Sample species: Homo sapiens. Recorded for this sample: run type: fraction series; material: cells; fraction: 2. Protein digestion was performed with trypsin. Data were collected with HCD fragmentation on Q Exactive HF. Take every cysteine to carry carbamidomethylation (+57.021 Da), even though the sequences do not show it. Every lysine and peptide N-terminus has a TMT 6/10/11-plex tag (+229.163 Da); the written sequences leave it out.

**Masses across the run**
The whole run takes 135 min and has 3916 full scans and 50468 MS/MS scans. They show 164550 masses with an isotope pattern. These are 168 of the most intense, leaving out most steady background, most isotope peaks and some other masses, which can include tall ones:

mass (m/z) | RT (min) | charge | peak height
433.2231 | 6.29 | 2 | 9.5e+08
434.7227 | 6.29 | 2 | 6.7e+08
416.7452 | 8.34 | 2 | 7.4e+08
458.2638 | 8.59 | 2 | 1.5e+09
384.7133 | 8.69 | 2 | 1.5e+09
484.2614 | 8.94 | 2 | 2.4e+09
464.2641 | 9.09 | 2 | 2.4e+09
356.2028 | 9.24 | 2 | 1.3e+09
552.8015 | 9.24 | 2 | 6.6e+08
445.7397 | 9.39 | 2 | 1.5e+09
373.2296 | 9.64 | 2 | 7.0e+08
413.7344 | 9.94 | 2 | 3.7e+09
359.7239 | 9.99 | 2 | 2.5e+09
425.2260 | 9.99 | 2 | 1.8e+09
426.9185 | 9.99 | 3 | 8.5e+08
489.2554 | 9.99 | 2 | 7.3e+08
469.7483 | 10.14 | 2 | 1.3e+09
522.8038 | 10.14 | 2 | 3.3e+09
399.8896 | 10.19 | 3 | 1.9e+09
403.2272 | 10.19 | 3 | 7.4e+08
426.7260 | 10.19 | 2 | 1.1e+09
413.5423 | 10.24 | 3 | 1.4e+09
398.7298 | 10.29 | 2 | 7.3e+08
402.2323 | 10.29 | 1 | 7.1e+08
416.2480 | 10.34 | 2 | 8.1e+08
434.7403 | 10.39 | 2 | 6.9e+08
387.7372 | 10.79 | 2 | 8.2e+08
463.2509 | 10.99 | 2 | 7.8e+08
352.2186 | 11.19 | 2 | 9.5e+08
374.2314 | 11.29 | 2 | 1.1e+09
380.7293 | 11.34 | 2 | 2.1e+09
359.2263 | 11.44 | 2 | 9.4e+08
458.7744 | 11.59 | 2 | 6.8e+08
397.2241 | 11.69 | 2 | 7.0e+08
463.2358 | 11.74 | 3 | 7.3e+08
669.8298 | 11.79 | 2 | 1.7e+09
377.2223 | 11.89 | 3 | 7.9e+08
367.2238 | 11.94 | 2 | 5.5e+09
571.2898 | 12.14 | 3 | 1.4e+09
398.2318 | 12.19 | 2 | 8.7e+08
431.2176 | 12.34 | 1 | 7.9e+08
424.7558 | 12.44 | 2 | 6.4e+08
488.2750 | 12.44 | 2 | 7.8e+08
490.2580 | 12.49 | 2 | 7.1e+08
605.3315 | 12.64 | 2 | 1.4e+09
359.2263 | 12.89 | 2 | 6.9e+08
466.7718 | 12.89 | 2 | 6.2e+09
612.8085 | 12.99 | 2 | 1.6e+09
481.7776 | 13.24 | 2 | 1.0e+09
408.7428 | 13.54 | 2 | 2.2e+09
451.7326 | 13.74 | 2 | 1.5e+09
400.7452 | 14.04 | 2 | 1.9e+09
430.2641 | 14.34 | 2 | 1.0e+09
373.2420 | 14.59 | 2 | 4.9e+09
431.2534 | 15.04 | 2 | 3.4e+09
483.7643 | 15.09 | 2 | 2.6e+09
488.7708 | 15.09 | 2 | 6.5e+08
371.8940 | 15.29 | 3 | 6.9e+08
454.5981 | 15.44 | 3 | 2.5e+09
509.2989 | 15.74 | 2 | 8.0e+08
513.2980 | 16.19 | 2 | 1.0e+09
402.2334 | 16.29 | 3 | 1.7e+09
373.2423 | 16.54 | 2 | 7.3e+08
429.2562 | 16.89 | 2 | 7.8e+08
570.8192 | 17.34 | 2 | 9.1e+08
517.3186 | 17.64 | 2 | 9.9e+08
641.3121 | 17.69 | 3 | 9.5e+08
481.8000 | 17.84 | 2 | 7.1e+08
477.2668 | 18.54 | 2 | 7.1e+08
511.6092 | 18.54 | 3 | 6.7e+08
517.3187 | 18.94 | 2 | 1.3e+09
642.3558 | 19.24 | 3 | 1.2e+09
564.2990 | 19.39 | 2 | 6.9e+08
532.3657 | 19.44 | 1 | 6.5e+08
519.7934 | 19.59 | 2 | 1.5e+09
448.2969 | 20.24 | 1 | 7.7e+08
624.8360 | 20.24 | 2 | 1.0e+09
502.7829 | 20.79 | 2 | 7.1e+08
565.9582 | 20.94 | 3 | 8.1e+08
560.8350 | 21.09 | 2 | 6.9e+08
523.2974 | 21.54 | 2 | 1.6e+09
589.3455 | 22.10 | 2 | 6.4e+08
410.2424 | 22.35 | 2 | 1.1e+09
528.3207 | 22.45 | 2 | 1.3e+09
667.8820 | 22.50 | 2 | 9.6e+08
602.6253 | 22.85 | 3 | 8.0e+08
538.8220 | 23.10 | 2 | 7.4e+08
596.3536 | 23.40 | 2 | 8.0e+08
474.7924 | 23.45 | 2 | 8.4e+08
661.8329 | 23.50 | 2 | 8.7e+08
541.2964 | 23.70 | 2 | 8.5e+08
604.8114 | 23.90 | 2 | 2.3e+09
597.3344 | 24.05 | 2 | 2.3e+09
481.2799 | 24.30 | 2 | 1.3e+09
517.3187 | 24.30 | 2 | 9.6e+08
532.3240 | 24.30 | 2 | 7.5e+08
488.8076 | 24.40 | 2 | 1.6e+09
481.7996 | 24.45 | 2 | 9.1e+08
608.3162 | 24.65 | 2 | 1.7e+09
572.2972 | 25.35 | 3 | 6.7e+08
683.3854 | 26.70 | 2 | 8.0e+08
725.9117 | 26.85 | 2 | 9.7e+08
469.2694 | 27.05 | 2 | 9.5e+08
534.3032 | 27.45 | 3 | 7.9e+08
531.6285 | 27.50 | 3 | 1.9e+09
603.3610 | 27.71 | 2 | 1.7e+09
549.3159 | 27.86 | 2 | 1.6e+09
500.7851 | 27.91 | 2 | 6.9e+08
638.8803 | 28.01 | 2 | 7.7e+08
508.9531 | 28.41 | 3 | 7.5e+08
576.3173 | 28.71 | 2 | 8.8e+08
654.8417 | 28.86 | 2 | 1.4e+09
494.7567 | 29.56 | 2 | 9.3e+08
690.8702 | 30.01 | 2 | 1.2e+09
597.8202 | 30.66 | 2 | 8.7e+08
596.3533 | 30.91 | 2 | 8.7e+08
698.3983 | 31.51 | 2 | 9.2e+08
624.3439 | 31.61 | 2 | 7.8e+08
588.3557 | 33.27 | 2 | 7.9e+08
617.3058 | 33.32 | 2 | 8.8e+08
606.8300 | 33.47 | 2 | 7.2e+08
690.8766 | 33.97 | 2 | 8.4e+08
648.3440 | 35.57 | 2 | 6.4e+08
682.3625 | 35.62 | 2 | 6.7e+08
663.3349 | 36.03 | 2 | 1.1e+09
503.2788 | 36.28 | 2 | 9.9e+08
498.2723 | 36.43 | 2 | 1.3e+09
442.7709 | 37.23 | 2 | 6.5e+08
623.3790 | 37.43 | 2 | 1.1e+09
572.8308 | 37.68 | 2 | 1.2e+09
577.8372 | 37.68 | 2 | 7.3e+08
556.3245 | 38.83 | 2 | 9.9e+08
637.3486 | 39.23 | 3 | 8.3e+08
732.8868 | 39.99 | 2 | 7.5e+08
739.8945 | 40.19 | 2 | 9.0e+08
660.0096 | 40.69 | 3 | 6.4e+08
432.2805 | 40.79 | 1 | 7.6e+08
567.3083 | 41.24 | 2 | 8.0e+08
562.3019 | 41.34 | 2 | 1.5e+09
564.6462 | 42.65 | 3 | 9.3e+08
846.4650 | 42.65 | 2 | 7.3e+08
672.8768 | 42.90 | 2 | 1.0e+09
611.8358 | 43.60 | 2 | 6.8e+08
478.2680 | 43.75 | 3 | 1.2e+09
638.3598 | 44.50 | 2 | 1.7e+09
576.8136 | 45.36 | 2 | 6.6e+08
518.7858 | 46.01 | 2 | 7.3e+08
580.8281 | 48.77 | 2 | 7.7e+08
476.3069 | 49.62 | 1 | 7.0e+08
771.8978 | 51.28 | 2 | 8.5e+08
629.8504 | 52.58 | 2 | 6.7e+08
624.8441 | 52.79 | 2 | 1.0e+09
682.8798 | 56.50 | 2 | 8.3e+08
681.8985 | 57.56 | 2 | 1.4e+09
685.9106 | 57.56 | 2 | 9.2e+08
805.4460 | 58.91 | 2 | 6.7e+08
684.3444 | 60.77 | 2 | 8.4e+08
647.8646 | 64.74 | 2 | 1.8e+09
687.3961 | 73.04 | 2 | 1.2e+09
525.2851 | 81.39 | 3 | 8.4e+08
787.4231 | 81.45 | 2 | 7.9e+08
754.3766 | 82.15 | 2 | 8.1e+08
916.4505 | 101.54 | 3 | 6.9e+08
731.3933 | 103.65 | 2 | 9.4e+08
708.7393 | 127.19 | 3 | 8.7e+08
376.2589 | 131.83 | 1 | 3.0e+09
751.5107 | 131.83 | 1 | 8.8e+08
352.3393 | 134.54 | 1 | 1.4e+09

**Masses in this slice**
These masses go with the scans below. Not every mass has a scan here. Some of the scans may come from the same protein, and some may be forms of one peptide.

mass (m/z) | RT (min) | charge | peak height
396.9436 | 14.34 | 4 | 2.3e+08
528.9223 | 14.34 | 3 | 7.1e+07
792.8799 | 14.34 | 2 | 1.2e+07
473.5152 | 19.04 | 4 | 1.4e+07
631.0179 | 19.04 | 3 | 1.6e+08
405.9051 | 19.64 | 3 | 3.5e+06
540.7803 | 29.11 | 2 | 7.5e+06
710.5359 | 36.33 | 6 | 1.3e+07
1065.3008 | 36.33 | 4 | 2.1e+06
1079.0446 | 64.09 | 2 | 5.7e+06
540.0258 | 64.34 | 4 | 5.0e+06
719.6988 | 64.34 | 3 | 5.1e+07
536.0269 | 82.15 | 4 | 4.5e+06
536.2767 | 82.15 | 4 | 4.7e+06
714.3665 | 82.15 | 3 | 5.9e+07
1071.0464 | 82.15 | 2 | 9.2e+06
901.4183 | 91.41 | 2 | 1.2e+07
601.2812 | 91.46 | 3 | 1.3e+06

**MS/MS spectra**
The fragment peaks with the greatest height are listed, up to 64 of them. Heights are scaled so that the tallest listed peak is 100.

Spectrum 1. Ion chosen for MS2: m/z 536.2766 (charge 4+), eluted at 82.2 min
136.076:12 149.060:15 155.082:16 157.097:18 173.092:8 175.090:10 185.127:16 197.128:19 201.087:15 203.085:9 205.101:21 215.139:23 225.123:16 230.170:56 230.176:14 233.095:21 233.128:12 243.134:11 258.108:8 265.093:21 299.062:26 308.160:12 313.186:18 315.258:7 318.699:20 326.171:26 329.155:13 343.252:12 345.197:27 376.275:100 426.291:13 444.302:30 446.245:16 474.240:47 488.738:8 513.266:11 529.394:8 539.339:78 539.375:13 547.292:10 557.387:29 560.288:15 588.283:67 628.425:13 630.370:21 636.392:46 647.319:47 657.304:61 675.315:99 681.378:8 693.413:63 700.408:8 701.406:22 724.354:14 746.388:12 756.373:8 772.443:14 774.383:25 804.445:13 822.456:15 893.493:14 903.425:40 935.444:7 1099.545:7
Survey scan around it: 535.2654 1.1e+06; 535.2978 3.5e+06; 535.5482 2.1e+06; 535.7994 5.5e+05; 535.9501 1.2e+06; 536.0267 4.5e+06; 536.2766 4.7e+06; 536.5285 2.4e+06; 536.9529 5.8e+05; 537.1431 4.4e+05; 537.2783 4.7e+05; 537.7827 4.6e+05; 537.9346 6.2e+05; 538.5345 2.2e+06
Interpretation: DENSVELTMAEGPYK via the M+1 peak, almost certain, 99%
Source protein: Neutral alpha-glucosidase AB (GANAB, Q14697)
Peaks accounted for: 376.275 is y1, 675.315 is b4, 539.339 is y2, 588.283 is b3, 693.413 is y4, 657.304 is b4-H2O, 230.170 is tag ion, 647.319 is a4, 474.240 is b2, 636.392 is y3, 903.425 is b6, 345.197 is b1, 774.383 is b5, 215.139 is int LT, 233.095 is int TM, 205.101 is int TM-CO, 318.699 is y3(2+), 197.128 is int LT-H2O, 225.123 is int EL-H2O, 446.245 is a2, 155.082 is int GP, 201.087 is int AE, 822.456 is y5, 560.288 is a3, 893.493 is y6, 804.445 is y5-H2O, 136.076 is imm(Y), 746.388 is a5, 243.134 is int EL, 175.090 is int MA-CO, 203.085 is int MA, 756.373 is b5-H2O, 173.092 is int AE-CO, 258.108 is int AEG, 1099.545 is b8-H2O

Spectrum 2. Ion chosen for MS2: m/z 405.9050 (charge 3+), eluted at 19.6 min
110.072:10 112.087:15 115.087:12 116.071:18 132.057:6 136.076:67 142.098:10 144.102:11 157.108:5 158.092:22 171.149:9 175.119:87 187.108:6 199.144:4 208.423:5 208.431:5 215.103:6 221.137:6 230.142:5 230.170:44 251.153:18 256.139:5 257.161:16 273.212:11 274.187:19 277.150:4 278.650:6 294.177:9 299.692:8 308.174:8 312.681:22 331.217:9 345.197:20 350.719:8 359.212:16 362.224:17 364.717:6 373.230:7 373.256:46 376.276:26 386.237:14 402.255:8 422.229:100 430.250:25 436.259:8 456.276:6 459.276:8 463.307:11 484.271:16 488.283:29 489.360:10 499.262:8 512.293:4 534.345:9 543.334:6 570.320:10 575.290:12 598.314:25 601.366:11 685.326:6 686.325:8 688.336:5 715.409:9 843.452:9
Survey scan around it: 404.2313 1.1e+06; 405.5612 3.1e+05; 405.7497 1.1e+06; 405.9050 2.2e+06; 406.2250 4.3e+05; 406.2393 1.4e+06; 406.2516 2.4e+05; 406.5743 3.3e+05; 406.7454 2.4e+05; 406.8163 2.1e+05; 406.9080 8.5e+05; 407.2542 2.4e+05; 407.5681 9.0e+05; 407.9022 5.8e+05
Interpretation: DRNLDVVR, almost certain, 99%
Source protein: RNA-binding protein 42 (RBM42, Q9BTD8)
Peaks accounted for: 422.229 is b5(2+), 175.119 is y1, 373.256 is y3, 230.170 is tag ion, 488.283 is y4, 598.314 is b3-NH3, 158.092 is y1-NH3, 345.197 is b1, 274.187 is y2, 251.153 is b2(2+), 484.271 is b2-NH3, 257.161 is y2-NH3, 112.087 is imm(R-NH3), 601.366 is y5, 715.409 is y6, 171.149 is int VV-CO, 843.452 is b5, 499.262 is int RNLD, 308.174 is b3(2+), 436.259 is y7(2+), 215.103 is int DV, 187.108 is int DV-CO, 364.717 is b4(2+), 157.108 is y1-H2O, 199.144 is int VV, 512.293 is b7-H2O(2+)

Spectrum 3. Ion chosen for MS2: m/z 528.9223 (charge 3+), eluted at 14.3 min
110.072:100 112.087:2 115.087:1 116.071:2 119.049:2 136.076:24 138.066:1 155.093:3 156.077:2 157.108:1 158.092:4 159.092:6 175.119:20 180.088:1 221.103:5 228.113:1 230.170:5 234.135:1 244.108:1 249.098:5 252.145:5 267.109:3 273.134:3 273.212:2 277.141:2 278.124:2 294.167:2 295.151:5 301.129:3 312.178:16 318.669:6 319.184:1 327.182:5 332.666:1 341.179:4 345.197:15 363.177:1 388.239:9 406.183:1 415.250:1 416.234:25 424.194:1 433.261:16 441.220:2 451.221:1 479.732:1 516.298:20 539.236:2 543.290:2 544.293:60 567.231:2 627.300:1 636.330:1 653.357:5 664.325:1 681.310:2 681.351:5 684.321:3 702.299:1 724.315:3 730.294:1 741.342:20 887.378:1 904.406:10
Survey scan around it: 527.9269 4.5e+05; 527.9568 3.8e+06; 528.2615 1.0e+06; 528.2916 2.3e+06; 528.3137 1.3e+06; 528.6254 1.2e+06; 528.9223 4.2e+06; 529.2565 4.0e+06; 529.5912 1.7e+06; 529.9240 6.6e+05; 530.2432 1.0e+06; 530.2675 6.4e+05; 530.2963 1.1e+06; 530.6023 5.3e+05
Interpretation: DAQHYGGWEHR, almost certain, 99%
Source protein: Neutral alpha-glucosidase AB (GANAB, Q14697)
Peaks accounted for: 110.072 is imm(H), 544.293 is b3, 416.234 is b2, 136.076 is imm(Y), 741.342 is y6, 175.119 is y1, 516.298 is a3, 312.178 is y2, 345.197 is b1, 904.406 is y7, 388.239 is a2, 159.092 is imm(W), 249.098 is int EH-H2O, 295.151 is y2-NH3, 681.351 is b4, 653.357 is a4, 230.170 is tag ion, 341.179 is b4(2+), 158.092 is y1-NH3, 267.109 is int EH, 684.321 is y5, 301.129 is int HY, 273.134 is int HY-CO, 724.315 is y6-NH3, 441.220 is y3, 294.167 is y2-H2O, 112.087 is imm(R-NH3), 627.300 is y4, 424.194 is y3-NH3, 244.108 is int GW, 451.221 is b6(2+), 157.108 is y1-H2O, 479.732 is b7(2+), 332.666 is b4-NH3(2+), 887.378 is y7-NH3, 664.325 is b4-NH3

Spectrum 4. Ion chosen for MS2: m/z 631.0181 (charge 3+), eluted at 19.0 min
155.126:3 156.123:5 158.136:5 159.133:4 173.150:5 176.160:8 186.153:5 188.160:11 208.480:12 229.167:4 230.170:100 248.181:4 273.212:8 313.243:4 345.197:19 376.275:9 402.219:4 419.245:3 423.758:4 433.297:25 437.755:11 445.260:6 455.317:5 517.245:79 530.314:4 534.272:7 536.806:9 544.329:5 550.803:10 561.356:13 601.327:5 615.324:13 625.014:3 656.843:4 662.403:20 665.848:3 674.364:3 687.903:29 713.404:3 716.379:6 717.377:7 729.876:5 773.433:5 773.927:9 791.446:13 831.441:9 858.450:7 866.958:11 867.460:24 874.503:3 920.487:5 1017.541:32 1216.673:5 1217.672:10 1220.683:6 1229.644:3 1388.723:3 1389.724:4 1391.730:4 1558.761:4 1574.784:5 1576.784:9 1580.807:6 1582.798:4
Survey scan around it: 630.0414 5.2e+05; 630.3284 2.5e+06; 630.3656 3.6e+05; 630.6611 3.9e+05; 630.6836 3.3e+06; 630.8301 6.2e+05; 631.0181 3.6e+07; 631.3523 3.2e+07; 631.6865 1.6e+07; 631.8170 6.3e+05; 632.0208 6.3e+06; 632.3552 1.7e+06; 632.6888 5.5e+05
Interpretation: DGDKPEETQGK, almost certain, 99%
Source protein: Neutral alpha-glucosidase AB (GANAB, Q14697)
Peaks accounted for: 230.170 is tag ion, 517.245 is b3, 1017.541 is y7, 687.903 is y8(2+), 433.297 is y2, 662.403 is y4, 345.197 is b1, 561.356 is y3, 791.446 is y5, 615.324 is b7(2+), 437.755 is b4(2+), 550.803 is b6(2+), 773.927 is y10(2+), 376.275 is y1, 455.317 is int KP, 544.329 is y3-NH3, 729.876 is b9(2+), 920.487 is y6, 773.433 is y5-H2O, 656.843 is b8-H2O(2+), 402.219 is b2, 530.314 is int GDK, 665.848 is b8(2+), 713.404 is int KPEE, 874.503 is b4, 625.014 is precursor-H2O(3+), 1229.644 is b7

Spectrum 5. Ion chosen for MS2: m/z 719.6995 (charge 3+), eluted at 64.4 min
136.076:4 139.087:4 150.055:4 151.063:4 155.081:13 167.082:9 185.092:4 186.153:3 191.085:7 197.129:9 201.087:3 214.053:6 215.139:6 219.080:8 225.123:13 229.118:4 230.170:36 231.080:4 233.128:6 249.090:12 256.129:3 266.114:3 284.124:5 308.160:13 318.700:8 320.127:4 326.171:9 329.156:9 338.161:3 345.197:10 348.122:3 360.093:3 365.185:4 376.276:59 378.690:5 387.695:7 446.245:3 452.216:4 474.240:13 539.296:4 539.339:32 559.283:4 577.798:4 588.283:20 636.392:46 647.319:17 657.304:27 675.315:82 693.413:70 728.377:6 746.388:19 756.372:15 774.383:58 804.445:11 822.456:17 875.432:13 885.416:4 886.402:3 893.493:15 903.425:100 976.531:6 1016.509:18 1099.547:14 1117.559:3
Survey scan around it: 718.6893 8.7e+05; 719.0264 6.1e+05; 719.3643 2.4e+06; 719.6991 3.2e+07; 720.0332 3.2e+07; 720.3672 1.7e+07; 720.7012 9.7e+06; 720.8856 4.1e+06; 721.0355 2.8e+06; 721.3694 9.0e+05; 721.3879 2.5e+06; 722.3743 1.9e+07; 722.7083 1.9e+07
Interpretation: DENSVELTM(ox)AEGPYK, almost certain, 99%
Source protein: Neutral alpha-glucosidase AB (GANAB, Q14697)
Peaks accounted for: 903.425 is b6, 675.315 is b4, 693.413 is y4, 376.276 is y1, 774.383 is b5, 636.392 is y3, 230.170 is tag ion, 539.339 is y2, 657.304 is b4-H2O, 588.283 is b3, 746.388 is a5, 1016.509 is b7, 647.319 is a4, 822.456 is y5, 893.493 is y6, 756.372 is b5-H2O, 1099.547 is b8-H2O, 875.432 is a6, 474.240 is b2, 155.081 is int GP, 249.090 is int TM(ox), 804.445 is y5-H2O, 345.197 is b1, 197.129 is int LT-H2O, 318.700 is y3(2+), 219.080 is int M(ox)A, 191.085 is int M(ox)A-CO, 976.531 is y7-CH4SO, 215.139 is int LT, 284.124 is int EGP, 136.076 is imm(Y), 229.118 is int VE, 231.080 is int TM(ox)-H2O, 320.127 is int TM(ox)A, 885.416 is b6-H2O, 348.122 is int M(ox)AE, 1117.559 is b8, 266.114 is int EGP-H2O, 201.087 is int AE, 886.402 is b6-NH3, 446.245 is a2

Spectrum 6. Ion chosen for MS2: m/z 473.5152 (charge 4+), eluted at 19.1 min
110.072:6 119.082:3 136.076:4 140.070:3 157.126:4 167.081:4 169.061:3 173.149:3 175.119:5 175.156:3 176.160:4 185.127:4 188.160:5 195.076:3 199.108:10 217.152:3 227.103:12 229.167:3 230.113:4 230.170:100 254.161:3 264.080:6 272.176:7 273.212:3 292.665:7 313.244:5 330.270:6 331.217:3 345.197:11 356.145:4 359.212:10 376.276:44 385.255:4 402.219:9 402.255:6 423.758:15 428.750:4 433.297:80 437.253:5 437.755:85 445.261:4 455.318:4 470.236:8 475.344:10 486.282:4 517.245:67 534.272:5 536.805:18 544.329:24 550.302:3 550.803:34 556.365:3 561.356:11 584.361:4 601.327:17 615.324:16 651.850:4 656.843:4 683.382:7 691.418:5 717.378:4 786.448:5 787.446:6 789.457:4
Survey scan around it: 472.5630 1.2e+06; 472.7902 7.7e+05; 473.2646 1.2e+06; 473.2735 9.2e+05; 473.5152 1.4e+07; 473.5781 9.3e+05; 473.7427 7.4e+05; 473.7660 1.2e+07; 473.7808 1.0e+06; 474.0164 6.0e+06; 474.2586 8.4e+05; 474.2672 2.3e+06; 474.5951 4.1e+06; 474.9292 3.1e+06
Same neutral mass as scan 4, in a different charge state and at about the same time. The peaks in common include that scan's b2, b3, b4(2+), b6(2+), b7(2+), y1, y2 and y3.
Interpretation: DGDKPEETQGK, almost certain, 99%
Source protein: Neutral alpha-glucosidase AB (GANAB, Q14697)
Peaks accounted for: 230.170 is tag ion, 437.755 is b4(2+), 433.297 is y2, 517.245 is b3, 376.276 is y1, 550.803 is b6(2+), 544.329 is y3-NH3, 615.324 is b7(2+), 227.103 is int PE, 561.356 is y3, 345.197 is b1, 199.108 is int PE-CO, 402.219 is b2, 428.750 is b4-H2O(2+), 486.282 is b5(2+), 656.843 is b8-H2O(2+), 455.318 is int KP, 584.361 is int KPE, 356.145 is int PEE, 230.113 is int TQ, 217.152 is y2(2+)

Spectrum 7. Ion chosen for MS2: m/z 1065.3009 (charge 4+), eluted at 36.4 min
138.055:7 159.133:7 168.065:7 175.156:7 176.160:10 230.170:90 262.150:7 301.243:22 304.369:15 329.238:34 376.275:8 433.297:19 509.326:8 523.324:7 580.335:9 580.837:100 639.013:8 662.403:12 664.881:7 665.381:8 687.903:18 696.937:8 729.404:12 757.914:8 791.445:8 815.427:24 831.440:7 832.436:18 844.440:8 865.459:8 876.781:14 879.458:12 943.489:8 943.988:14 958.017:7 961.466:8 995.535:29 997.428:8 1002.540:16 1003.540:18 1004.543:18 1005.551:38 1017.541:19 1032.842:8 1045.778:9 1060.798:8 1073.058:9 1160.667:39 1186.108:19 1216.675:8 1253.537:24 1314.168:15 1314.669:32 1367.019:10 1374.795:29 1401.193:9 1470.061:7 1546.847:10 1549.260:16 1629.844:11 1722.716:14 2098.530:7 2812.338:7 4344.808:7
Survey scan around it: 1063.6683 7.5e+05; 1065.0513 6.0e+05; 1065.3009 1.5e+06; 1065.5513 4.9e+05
Interpretation: VSQGSKDPAEGDGAQPEETPRDGDKPEETQGK via the M+2 peak, almost certain, 98%
Source protein: Neutral alpha-glucosidase AB (GANAB, Q14697)
Peaks accounted for: 580.837 is b7(2+), 230.170 is tag ion, 1160.667 is b7, 329.238 is b1, 1314.669 is y20(2+) isotope, 1374.795 is y8, 815.427 is b12(2+), 301.243 is a1, 1017.541 is y7, 433.297 is y2, 1186.108 is y17(2+), 687.903 is y8(2+), 1314.168 is y20(2+), 943.988 is b15(2+) isotope, 879.458 is b14(2+), 662.403 is y4, 729.404 is b10(2+), 1629.844 is b12, 1546.847 is y10, 1073.058 is y15(2+), 639.013 is y13(3+), 961.466 is b24(3+), 376.275 is y1, 757.914 is b11(2+), 943.489 is b15(2+), 791.445 is y5, 665.381 is b9(2+) isotope, 1032.842 is y25(3+), 958.017 is y13(2+), 523.324 is b6(2+), 664.881 is b9(2+), 831.440 is y11(2+)

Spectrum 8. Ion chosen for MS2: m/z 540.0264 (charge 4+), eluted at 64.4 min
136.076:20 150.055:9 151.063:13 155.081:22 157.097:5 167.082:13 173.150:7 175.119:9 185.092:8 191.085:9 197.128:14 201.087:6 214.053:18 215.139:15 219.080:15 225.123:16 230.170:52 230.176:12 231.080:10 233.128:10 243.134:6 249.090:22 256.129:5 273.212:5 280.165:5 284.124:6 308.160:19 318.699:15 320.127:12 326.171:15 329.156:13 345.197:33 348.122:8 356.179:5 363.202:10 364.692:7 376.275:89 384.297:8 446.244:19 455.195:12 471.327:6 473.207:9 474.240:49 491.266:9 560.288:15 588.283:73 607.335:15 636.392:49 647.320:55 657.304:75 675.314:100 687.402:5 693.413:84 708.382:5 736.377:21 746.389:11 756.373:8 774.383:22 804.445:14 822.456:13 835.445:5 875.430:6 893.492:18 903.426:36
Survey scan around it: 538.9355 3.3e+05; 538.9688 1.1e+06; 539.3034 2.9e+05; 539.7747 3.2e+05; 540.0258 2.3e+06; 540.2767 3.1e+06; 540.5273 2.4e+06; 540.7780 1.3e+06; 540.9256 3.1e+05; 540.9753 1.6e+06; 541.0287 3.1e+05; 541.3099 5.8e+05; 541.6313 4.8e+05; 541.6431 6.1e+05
The same neutral mass as scan 5, in a different charge state and at about the same time. Recurring here: scan 5's b5, b6, y1, y3, y3(2+), y4, y5 and y6.
Interpretation: DENSVELTM(ox)AEGPYK, almost certain, 99%
Source protein: Neutral alpha-glucosidase AB (GANAB, Q14697)
Peaks accounted for: 675.314 is b4, 376.275 is y1, 693.413 is y4, 657.304 is b4-H2O, 588.283 is b3, 647.320 is a4, 230.170 is tag ion, 474.240 is b2, 636.392 is y3, 903.426 is b6, 345.197 is b1, 249.090 is int TM(ox), 774.383 is b5, 155.081 is int GP, 136.076 is imm(Y), 446.244 is a2, 893.492 is y6, 225.123 is int EL-H2O, 318.699 is y3(2+), 219.080 is int M(ox)A, 560.288 is a3, 215.139 is int LT, 804.445 is y5-H2O, 197.128 is int LT-H2O, 822.456 is y5, 320.127 is int TM(ox)A, 746.389 is a5, 231.080 is int TM(ox)-H2O, 191.085 is int M(ox)A-CO, 348.122 is int M(ox)AE, 756.373 is b5-H2O, 284.124 is int EGP, 875.430 is a6, 243.134 is int EL, 201.087 is int AE

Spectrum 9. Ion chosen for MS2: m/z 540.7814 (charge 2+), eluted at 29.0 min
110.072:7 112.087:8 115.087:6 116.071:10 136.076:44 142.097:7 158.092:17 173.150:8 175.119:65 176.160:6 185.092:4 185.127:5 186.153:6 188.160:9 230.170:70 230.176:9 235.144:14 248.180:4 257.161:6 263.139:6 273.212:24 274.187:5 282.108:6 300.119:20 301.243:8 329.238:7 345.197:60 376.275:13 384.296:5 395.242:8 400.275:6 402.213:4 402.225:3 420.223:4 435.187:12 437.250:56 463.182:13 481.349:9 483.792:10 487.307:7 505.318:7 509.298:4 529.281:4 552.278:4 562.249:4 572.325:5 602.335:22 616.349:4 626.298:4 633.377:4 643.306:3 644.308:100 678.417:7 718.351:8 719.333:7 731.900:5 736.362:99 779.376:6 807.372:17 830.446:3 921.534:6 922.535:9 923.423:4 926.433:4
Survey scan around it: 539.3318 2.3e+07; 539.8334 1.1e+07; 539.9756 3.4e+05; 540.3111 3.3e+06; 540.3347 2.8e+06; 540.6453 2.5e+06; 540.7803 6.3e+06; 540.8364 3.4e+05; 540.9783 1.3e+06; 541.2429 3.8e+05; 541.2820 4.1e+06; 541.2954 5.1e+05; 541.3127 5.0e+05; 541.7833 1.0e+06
Interpretation: DPSDYVR, almost certain, 99%
Source protein: RNA-binding protein 42 (RBM42, Q9BTD8)
Peaks accounted for: 644.308 is b4, 736.362 is y6, 230.170 is tag ion, 175.119 is y1, 345.197 is b1, 437.250 is y3, 136.076 is imm(Y), 300.119 is int PSD, 807.372 is b5, 158.092 is y1-NH3, 235.144 is int YV-CO, 463.182 is int PSDY, 112.087 is imm(R-NH3), 718.351 is y6-H2O, 719.333 is y6-NH3, 779.376 is a5, 257.161 is y2-NH3, 282.108 is int PSD-H2O, 263.139 is int YV, 274.187 is y2, 552.278 is y4, 529.281 is b3, 626.298 is b4-H2O, 562.249 is int PSDYV, 185.092 is int PS, 420.223 is y3-NH3

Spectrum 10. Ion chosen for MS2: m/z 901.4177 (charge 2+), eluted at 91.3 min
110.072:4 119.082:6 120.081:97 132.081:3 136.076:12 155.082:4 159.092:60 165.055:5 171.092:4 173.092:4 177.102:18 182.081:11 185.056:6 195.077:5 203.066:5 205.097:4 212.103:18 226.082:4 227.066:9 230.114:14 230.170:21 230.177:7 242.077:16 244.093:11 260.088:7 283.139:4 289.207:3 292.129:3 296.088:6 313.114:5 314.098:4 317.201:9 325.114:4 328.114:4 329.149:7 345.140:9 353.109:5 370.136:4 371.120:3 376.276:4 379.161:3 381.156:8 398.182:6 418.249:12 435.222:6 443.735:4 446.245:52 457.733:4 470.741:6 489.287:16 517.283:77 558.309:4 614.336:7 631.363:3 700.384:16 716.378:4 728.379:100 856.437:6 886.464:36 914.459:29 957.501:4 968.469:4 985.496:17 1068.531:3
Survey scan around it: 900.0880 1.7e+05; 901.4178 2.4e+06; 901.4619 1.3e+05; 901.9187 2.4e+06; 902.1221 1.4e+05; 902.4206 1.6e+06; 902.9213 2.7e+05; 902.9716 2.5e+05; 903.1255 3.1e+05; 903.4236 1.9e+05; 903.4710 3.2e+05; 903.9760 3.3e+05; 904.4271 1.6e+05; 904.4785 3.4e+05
Interpretation: SEAPNWATQDSGFY, almost certain, 99%
Source protein: Eukaryotic translation initiation factor 3 subunit E (EIF3E, P60228)
Peaks accounted for: 728.379 is b5, 120.081 is imm(F), 517.283 is b3, 159.092 is imm(W), 446.245 is b2, 886.464 is a6, 914.459 is b6, 230.170 is tag ion, 212.103 is int PN, 177.102 is int GF-CO, 985.496 is b7, 489.287 is a3, 700.384 is a5, 242.077 is int DSG-H2O, 230.114 is int TQ, 418.249 is a2, 136.076 is imm(Y), 244.093 is int QD, 182.081 is y1, 345.140 is int TQD, 317.201 is b1, 329.149 is y2, 260.088 is int DSG, 614.336 is b4, 185.056 is int DS-H2O, 398.182 is int PNW, 203.066 is int DS, 173.092 is int AT, 957.501 is a7, 968.469 is b7-NH3, 283.139 is int APN, 205.097 is int GF, 155.082 is int AT-H2O, 1068.531 is b8-H2O, 292.129 is int SGF, 289.207 is a1

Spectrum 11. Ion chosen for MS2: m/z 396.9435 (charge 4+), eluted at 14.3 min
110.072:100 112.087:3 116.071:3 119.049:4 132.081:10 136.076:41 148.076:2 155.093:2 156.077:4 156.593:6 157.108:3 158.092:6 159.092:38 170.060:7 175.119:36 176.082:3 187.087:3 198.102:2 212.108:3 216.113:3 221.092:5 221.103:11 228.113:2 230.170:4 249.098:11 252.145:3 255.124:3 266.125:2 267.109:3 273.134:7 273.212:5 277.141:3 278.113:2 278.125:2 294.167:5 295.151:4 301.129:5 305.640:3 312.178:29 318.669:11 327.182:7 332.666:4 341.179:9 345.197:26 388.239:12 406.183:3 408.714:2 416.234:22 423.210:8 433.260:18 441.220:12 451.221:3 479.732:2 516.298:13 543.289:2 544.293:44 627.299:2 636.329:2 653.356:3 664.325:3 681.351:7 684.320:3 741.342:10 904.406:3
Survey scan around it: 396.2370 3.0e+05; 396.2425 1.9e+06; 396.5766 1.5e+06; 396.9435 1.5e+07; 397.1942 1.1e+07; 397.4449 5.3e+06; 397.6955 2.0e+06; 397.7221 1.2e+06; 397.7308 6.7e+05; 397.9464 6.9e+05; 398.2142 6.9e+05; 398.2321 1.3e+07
Same neutral mass as scan 3, at another charge and at about the same time. Recurring here: that scan's b7(2+), y1, y2, y3, y4, y5, y6 and y7.
Interpretation: DAQHYGGWEHR, almost certain, 99%
Source protein: Neutral alpha-glucosidase AB (GANAB, Q14697)
Peaks accounted for: 110.072 is imm(H), 544.293 is b3, 136.076 is imm(Y), 159.092 is imm(W), 175.119 is y1, 312.178 is y2, 345.197 is b1, 416.234 is b2, 516.298 is a3, 388.239 is a2, 441.220 is y3, 249.098 is int EH-H2O, 741.342 is y6, 341.179 is b4(2+), 423.210 is y3-H2O, 681.351 is b4, 273.134 is int HY-CO, 156.593 is y2(2+), 158.092 is y1-NH3, 221.092 is int YG, 301.129 is int HY, 294.167 is y2-H2O, 230.170 is tag ion, 332.666 is b4-NH3(2+), 295.151 is y2-NH3, 112.087 is imm(R-NH3), 451.221 is b6(2+), 653.356 is a4, 157.108 is y1-H2O, 212.108 is y3-H2O(2+), 684.320 is y5, 267.109 is int EH, 664.325 is b4-NH3, 305.640 is y4-NH3(2+), 904.406 is y7, 278.113 is int YGG, 627.299 is y4, 479.732 is b7(2+), 266.125 is int QH

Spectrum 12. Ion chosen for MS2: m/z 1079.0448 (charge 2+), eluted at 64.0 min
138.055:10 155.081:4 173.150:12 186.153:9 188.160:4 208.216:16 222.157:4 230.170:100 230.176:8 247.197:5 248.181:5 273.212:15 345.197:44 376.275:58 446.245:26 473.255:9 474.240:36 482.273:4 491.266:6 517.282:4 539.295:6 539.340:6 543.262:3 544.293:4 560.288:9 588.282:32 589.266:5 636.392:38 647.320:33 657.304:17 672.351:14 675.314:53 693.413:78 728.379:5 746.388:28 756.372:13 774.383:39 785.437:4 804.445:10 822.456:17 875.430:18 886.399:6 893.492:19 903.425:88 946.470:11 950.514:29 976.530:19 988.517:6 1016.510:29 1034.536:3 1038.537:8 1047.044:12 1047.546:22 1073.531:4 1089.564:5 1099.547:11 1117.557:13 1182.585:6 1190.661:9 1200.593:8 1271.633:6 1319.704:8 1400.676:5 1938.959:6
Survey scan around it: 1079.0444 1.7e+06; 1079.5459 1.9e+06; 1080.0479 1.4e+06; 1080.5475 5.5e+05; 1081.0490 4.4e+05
Same neutral mass as scan 8, at another charge and at about the same time. Recurring here: that scan's b4, b5, b6, y1, y3, y4, y5 and y6.
Interpretation: DENSVELTM(ox)AEGPYK, almost certain, 99%
Source protein: Neutral alpha-glucosidase AB (GANAB, Q14697)
Peaks accounted for: 230.170 is tag ion, 903.425 is b6, 693.413 is y4, 376.275 is y1, 675.314 is b4, 345.197 is b1, 774.383 is b5, 636.392 is y3, 474.240 is b2, 647.320 is a4, 588.282 is b3, 1016.510 is b7, 746.388 is a5, 446.245 is a2, 1047.546 is precursor-CH4SO(2+) isotope, 893.492 is y6, 976.530 is y7-CH4SO, 875.430 is a6, 657.304 is b4-H2O, 822.456 is y5, 756.372 is b5-H2O, 1117.557 is b8, 1047.044 is precursor-CH4SO(2+), 1099.547 is b8-H2O, 804.445 is y5-H2O, 1190.661 is y9-CH4SO, 560.288 is a3, 1200.593 is b9-CH4SO, 1319.704 is y10-CH4SO, 988.517 is a7, 886.399 is b6-NH3, 1271.633 is b10-CH4SO, 539.340 is y2, 1400.676 is b11-CH4SO, 1089.564 is a8, 155.081 is int GP

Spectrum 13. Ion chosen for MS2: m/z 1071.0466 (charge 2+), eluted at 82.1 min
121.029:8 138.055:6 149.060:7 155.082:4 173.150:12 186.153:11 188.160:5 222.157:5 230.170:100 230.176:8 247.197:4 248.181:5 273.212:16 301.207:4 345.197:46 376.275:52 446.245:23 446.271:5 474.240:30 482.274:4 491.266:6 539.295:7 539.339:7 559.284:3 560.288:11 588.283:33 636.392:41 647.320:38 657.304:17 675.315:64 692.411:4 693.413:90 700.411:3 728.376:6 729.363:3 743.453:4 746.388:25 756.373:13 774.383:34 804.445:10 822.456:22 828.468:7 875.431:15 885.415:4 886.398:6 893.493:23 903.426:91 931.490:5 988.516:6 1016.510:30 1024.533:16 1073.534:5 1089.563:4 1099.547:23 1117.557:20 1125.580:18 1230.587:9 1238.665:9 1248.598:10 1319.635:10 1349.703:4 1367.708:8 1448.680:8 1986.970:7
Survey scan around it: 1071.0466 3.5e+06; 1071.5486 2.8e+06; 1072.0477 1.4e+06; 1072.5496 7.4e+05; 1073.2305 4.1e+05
Relative to scan 12, the neutral mass is about 16.00 Da lighter. The peaks in common include that scan's b7, b8, y1, y2, y3, y4, y5 and y6.
Interpretation: DENSVELTMAEGPYK, almost certain, 99%
Source protein: Neutral alpha-glucosidase AB (GANAB, Q14697)
Peaks accounted for: 230.170 is tag ion, 903.426 is b6, 693.413 is y4, 675.315 is b4, 376.275 is y1, 345.197 is b1, 636.392 is y3, 647.320 is a4, 774.383 is b5, 588.283 is b3, 474.240 is b2, 1016.510 is b7, 746.388 is a5, 893.493 is y6, 1099.547 is b8-H2O, 446.245 is a2, 822.456 is y5, 1117.557 is b8, 1125.580 is y8, 657.304 is b4-H2O, 1024.533 is y7, 875.431 is a6, 756.373 is b5-H2O, 560.288 is a3, 804.445 is y5-H2O, 1248.598 is b9, 1319.635 is b10, 1238.665 is y9, 1230.587 is b9-H2O, 1367.708 is y10, 1448.680 is b11, 539.339 is y2, 988.516 is a7, 886.398 is b6-NH3, 885.415 is b6-H2O, 155.082 is int GP, 1349.703 is y10-H2O, 1089.563 is a8

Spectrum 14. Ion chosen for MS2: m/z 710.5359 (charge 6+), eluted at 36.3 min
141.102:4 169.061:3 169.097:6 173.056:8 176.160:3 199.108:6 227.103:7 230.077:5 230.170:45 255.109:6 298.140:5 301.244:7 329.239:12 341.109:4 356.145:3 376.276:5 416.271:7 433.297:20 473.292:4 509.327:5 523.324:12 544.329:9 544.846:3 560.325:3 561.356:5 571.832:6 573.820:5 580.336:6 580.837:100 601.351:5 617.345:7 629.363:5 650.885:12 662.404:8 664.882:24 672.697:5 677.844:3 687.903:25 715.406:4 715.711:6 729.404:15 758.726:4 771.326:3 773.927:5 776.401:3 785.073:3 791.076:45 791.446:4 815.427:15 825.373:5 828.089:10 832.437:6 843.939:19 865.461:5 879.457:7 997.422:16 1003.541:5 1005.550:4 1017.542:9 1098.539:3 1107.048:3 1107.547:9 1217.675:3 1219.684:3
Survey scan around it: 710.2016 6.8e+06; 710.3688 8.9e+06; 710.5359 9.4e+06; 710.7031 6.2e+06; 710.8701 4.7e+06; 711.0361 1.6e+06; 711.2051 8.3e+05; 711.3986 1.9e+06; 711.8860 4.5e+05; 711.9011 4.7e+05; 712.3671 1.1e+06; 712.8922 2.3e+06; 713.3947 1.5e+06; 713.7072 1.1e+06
Interpretation: VSQGSKDPAEGDGAQPEETPRDGDKPEETQGK via the M+2 peak, almost certain, 98%
Source protein: Neutral alpha-glucosidase AB (GANAB, Q14697)
Peaks accounted for: 580.837 is b7(2+), 791.076 is y17(3+), 230.170 is tag ion, 687.903 is y8(2+), 664.882 is b9(2+), 433.297 is y2, 843.939 is b13(2+), 729.404 is b10(2+), 815.427 is b12(2+), 523.324 is b6(2+), 329.239 is b1, 544.329 is b3, 1017.542 is y7, 662.404 is y4, 173.056 is int GD, 879.457 is b14(2+), 301.244 is a1, 617.345 is int GSKD, 227.103 is int PE, 416.271 is b2, 199.108 is int TP, 169.097 is int PA, 571.832 is b7-H2O(2+), 715.711 is y15(3+), 773.927 is y10(2+), 561.356 is y3, 601.351 is b4, 629.363 is b8(2+), 672.697 is y14(3+), 298.140 is int PAE, 376.276 is y1, 230.077 is int GDG, 141.102 is int PA-CO, 473.292 is int KD, 758.726 is y16(3+), 791.446 is y5, 356.145 is int PEE, 560.325 is int SKD

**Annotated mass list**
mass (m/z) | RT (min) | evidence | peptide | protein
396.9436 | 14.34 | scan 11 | DAQHYGGWEHR | GANAB
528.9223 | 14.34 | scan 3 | DAQHYGGWEHR | GANAB
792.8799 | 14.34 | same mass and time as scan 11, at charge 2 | DAQHYGGWEHR | GANAB
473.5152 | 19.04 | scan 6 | DGDKPEETQGK | GANAB
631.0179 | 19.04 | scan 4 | DGDKPEETQGK | GANAB
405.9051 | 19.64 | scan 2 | DRNLDVVR | RBM42
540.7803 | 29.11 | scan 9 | DPSDYVR | RBM42
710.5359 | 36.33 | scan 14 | VSQGSKDPAEGDGAQPEETPRDGDKPEETQGK via the M+2 peak | GANAB
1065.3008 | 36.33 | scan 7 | VSQGSKDPAEGDGAQPEETPRDGDKPEETQGK via the M+2 peak | GANAB
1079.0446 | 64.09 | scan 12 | DENSVELTM(ox)AEGPYK | GANAB
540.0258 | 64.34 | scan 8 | DENSVELTM(ox)AEGPYK | GANAB
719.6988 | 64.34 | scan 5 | DENSVELTM(ox)AEGPYK | GANAB
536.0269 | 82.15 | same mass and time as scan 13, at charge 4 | DENSVELTMAEGPYK | GANAB
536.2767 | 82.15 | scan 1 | DENSVELTMAEGPYK via the M+1 peak | GANAB
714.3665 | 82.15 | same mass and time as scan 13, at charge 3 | DENSVELTMAEGPYK | GANAB
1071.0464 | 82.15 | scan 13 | DENSVELTMAEGPYK | GANAB
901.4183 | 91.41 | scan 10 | SEAPNWATQDSGFY | EIF3E
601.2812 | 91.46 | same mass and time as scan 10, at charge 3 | SEAPNWATQDSGFY | EIF3E

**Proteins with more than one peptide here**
- Scans 1, 3, 4, 5, 6, 7, 8, 11, 12, 13 and 14: 4 peptides of Neutral alpha-glucosidase AB (GANAB, Q14697). These scans cover residues 134-148, 186-217 and 559-569 of its 944 residues.
- Scans 2 and 9: 2 peptides of RNA-binding protein 42 (RBM42, Q9BTD8). These scans cover residues 431-437 and 461-468 of its 480 residues.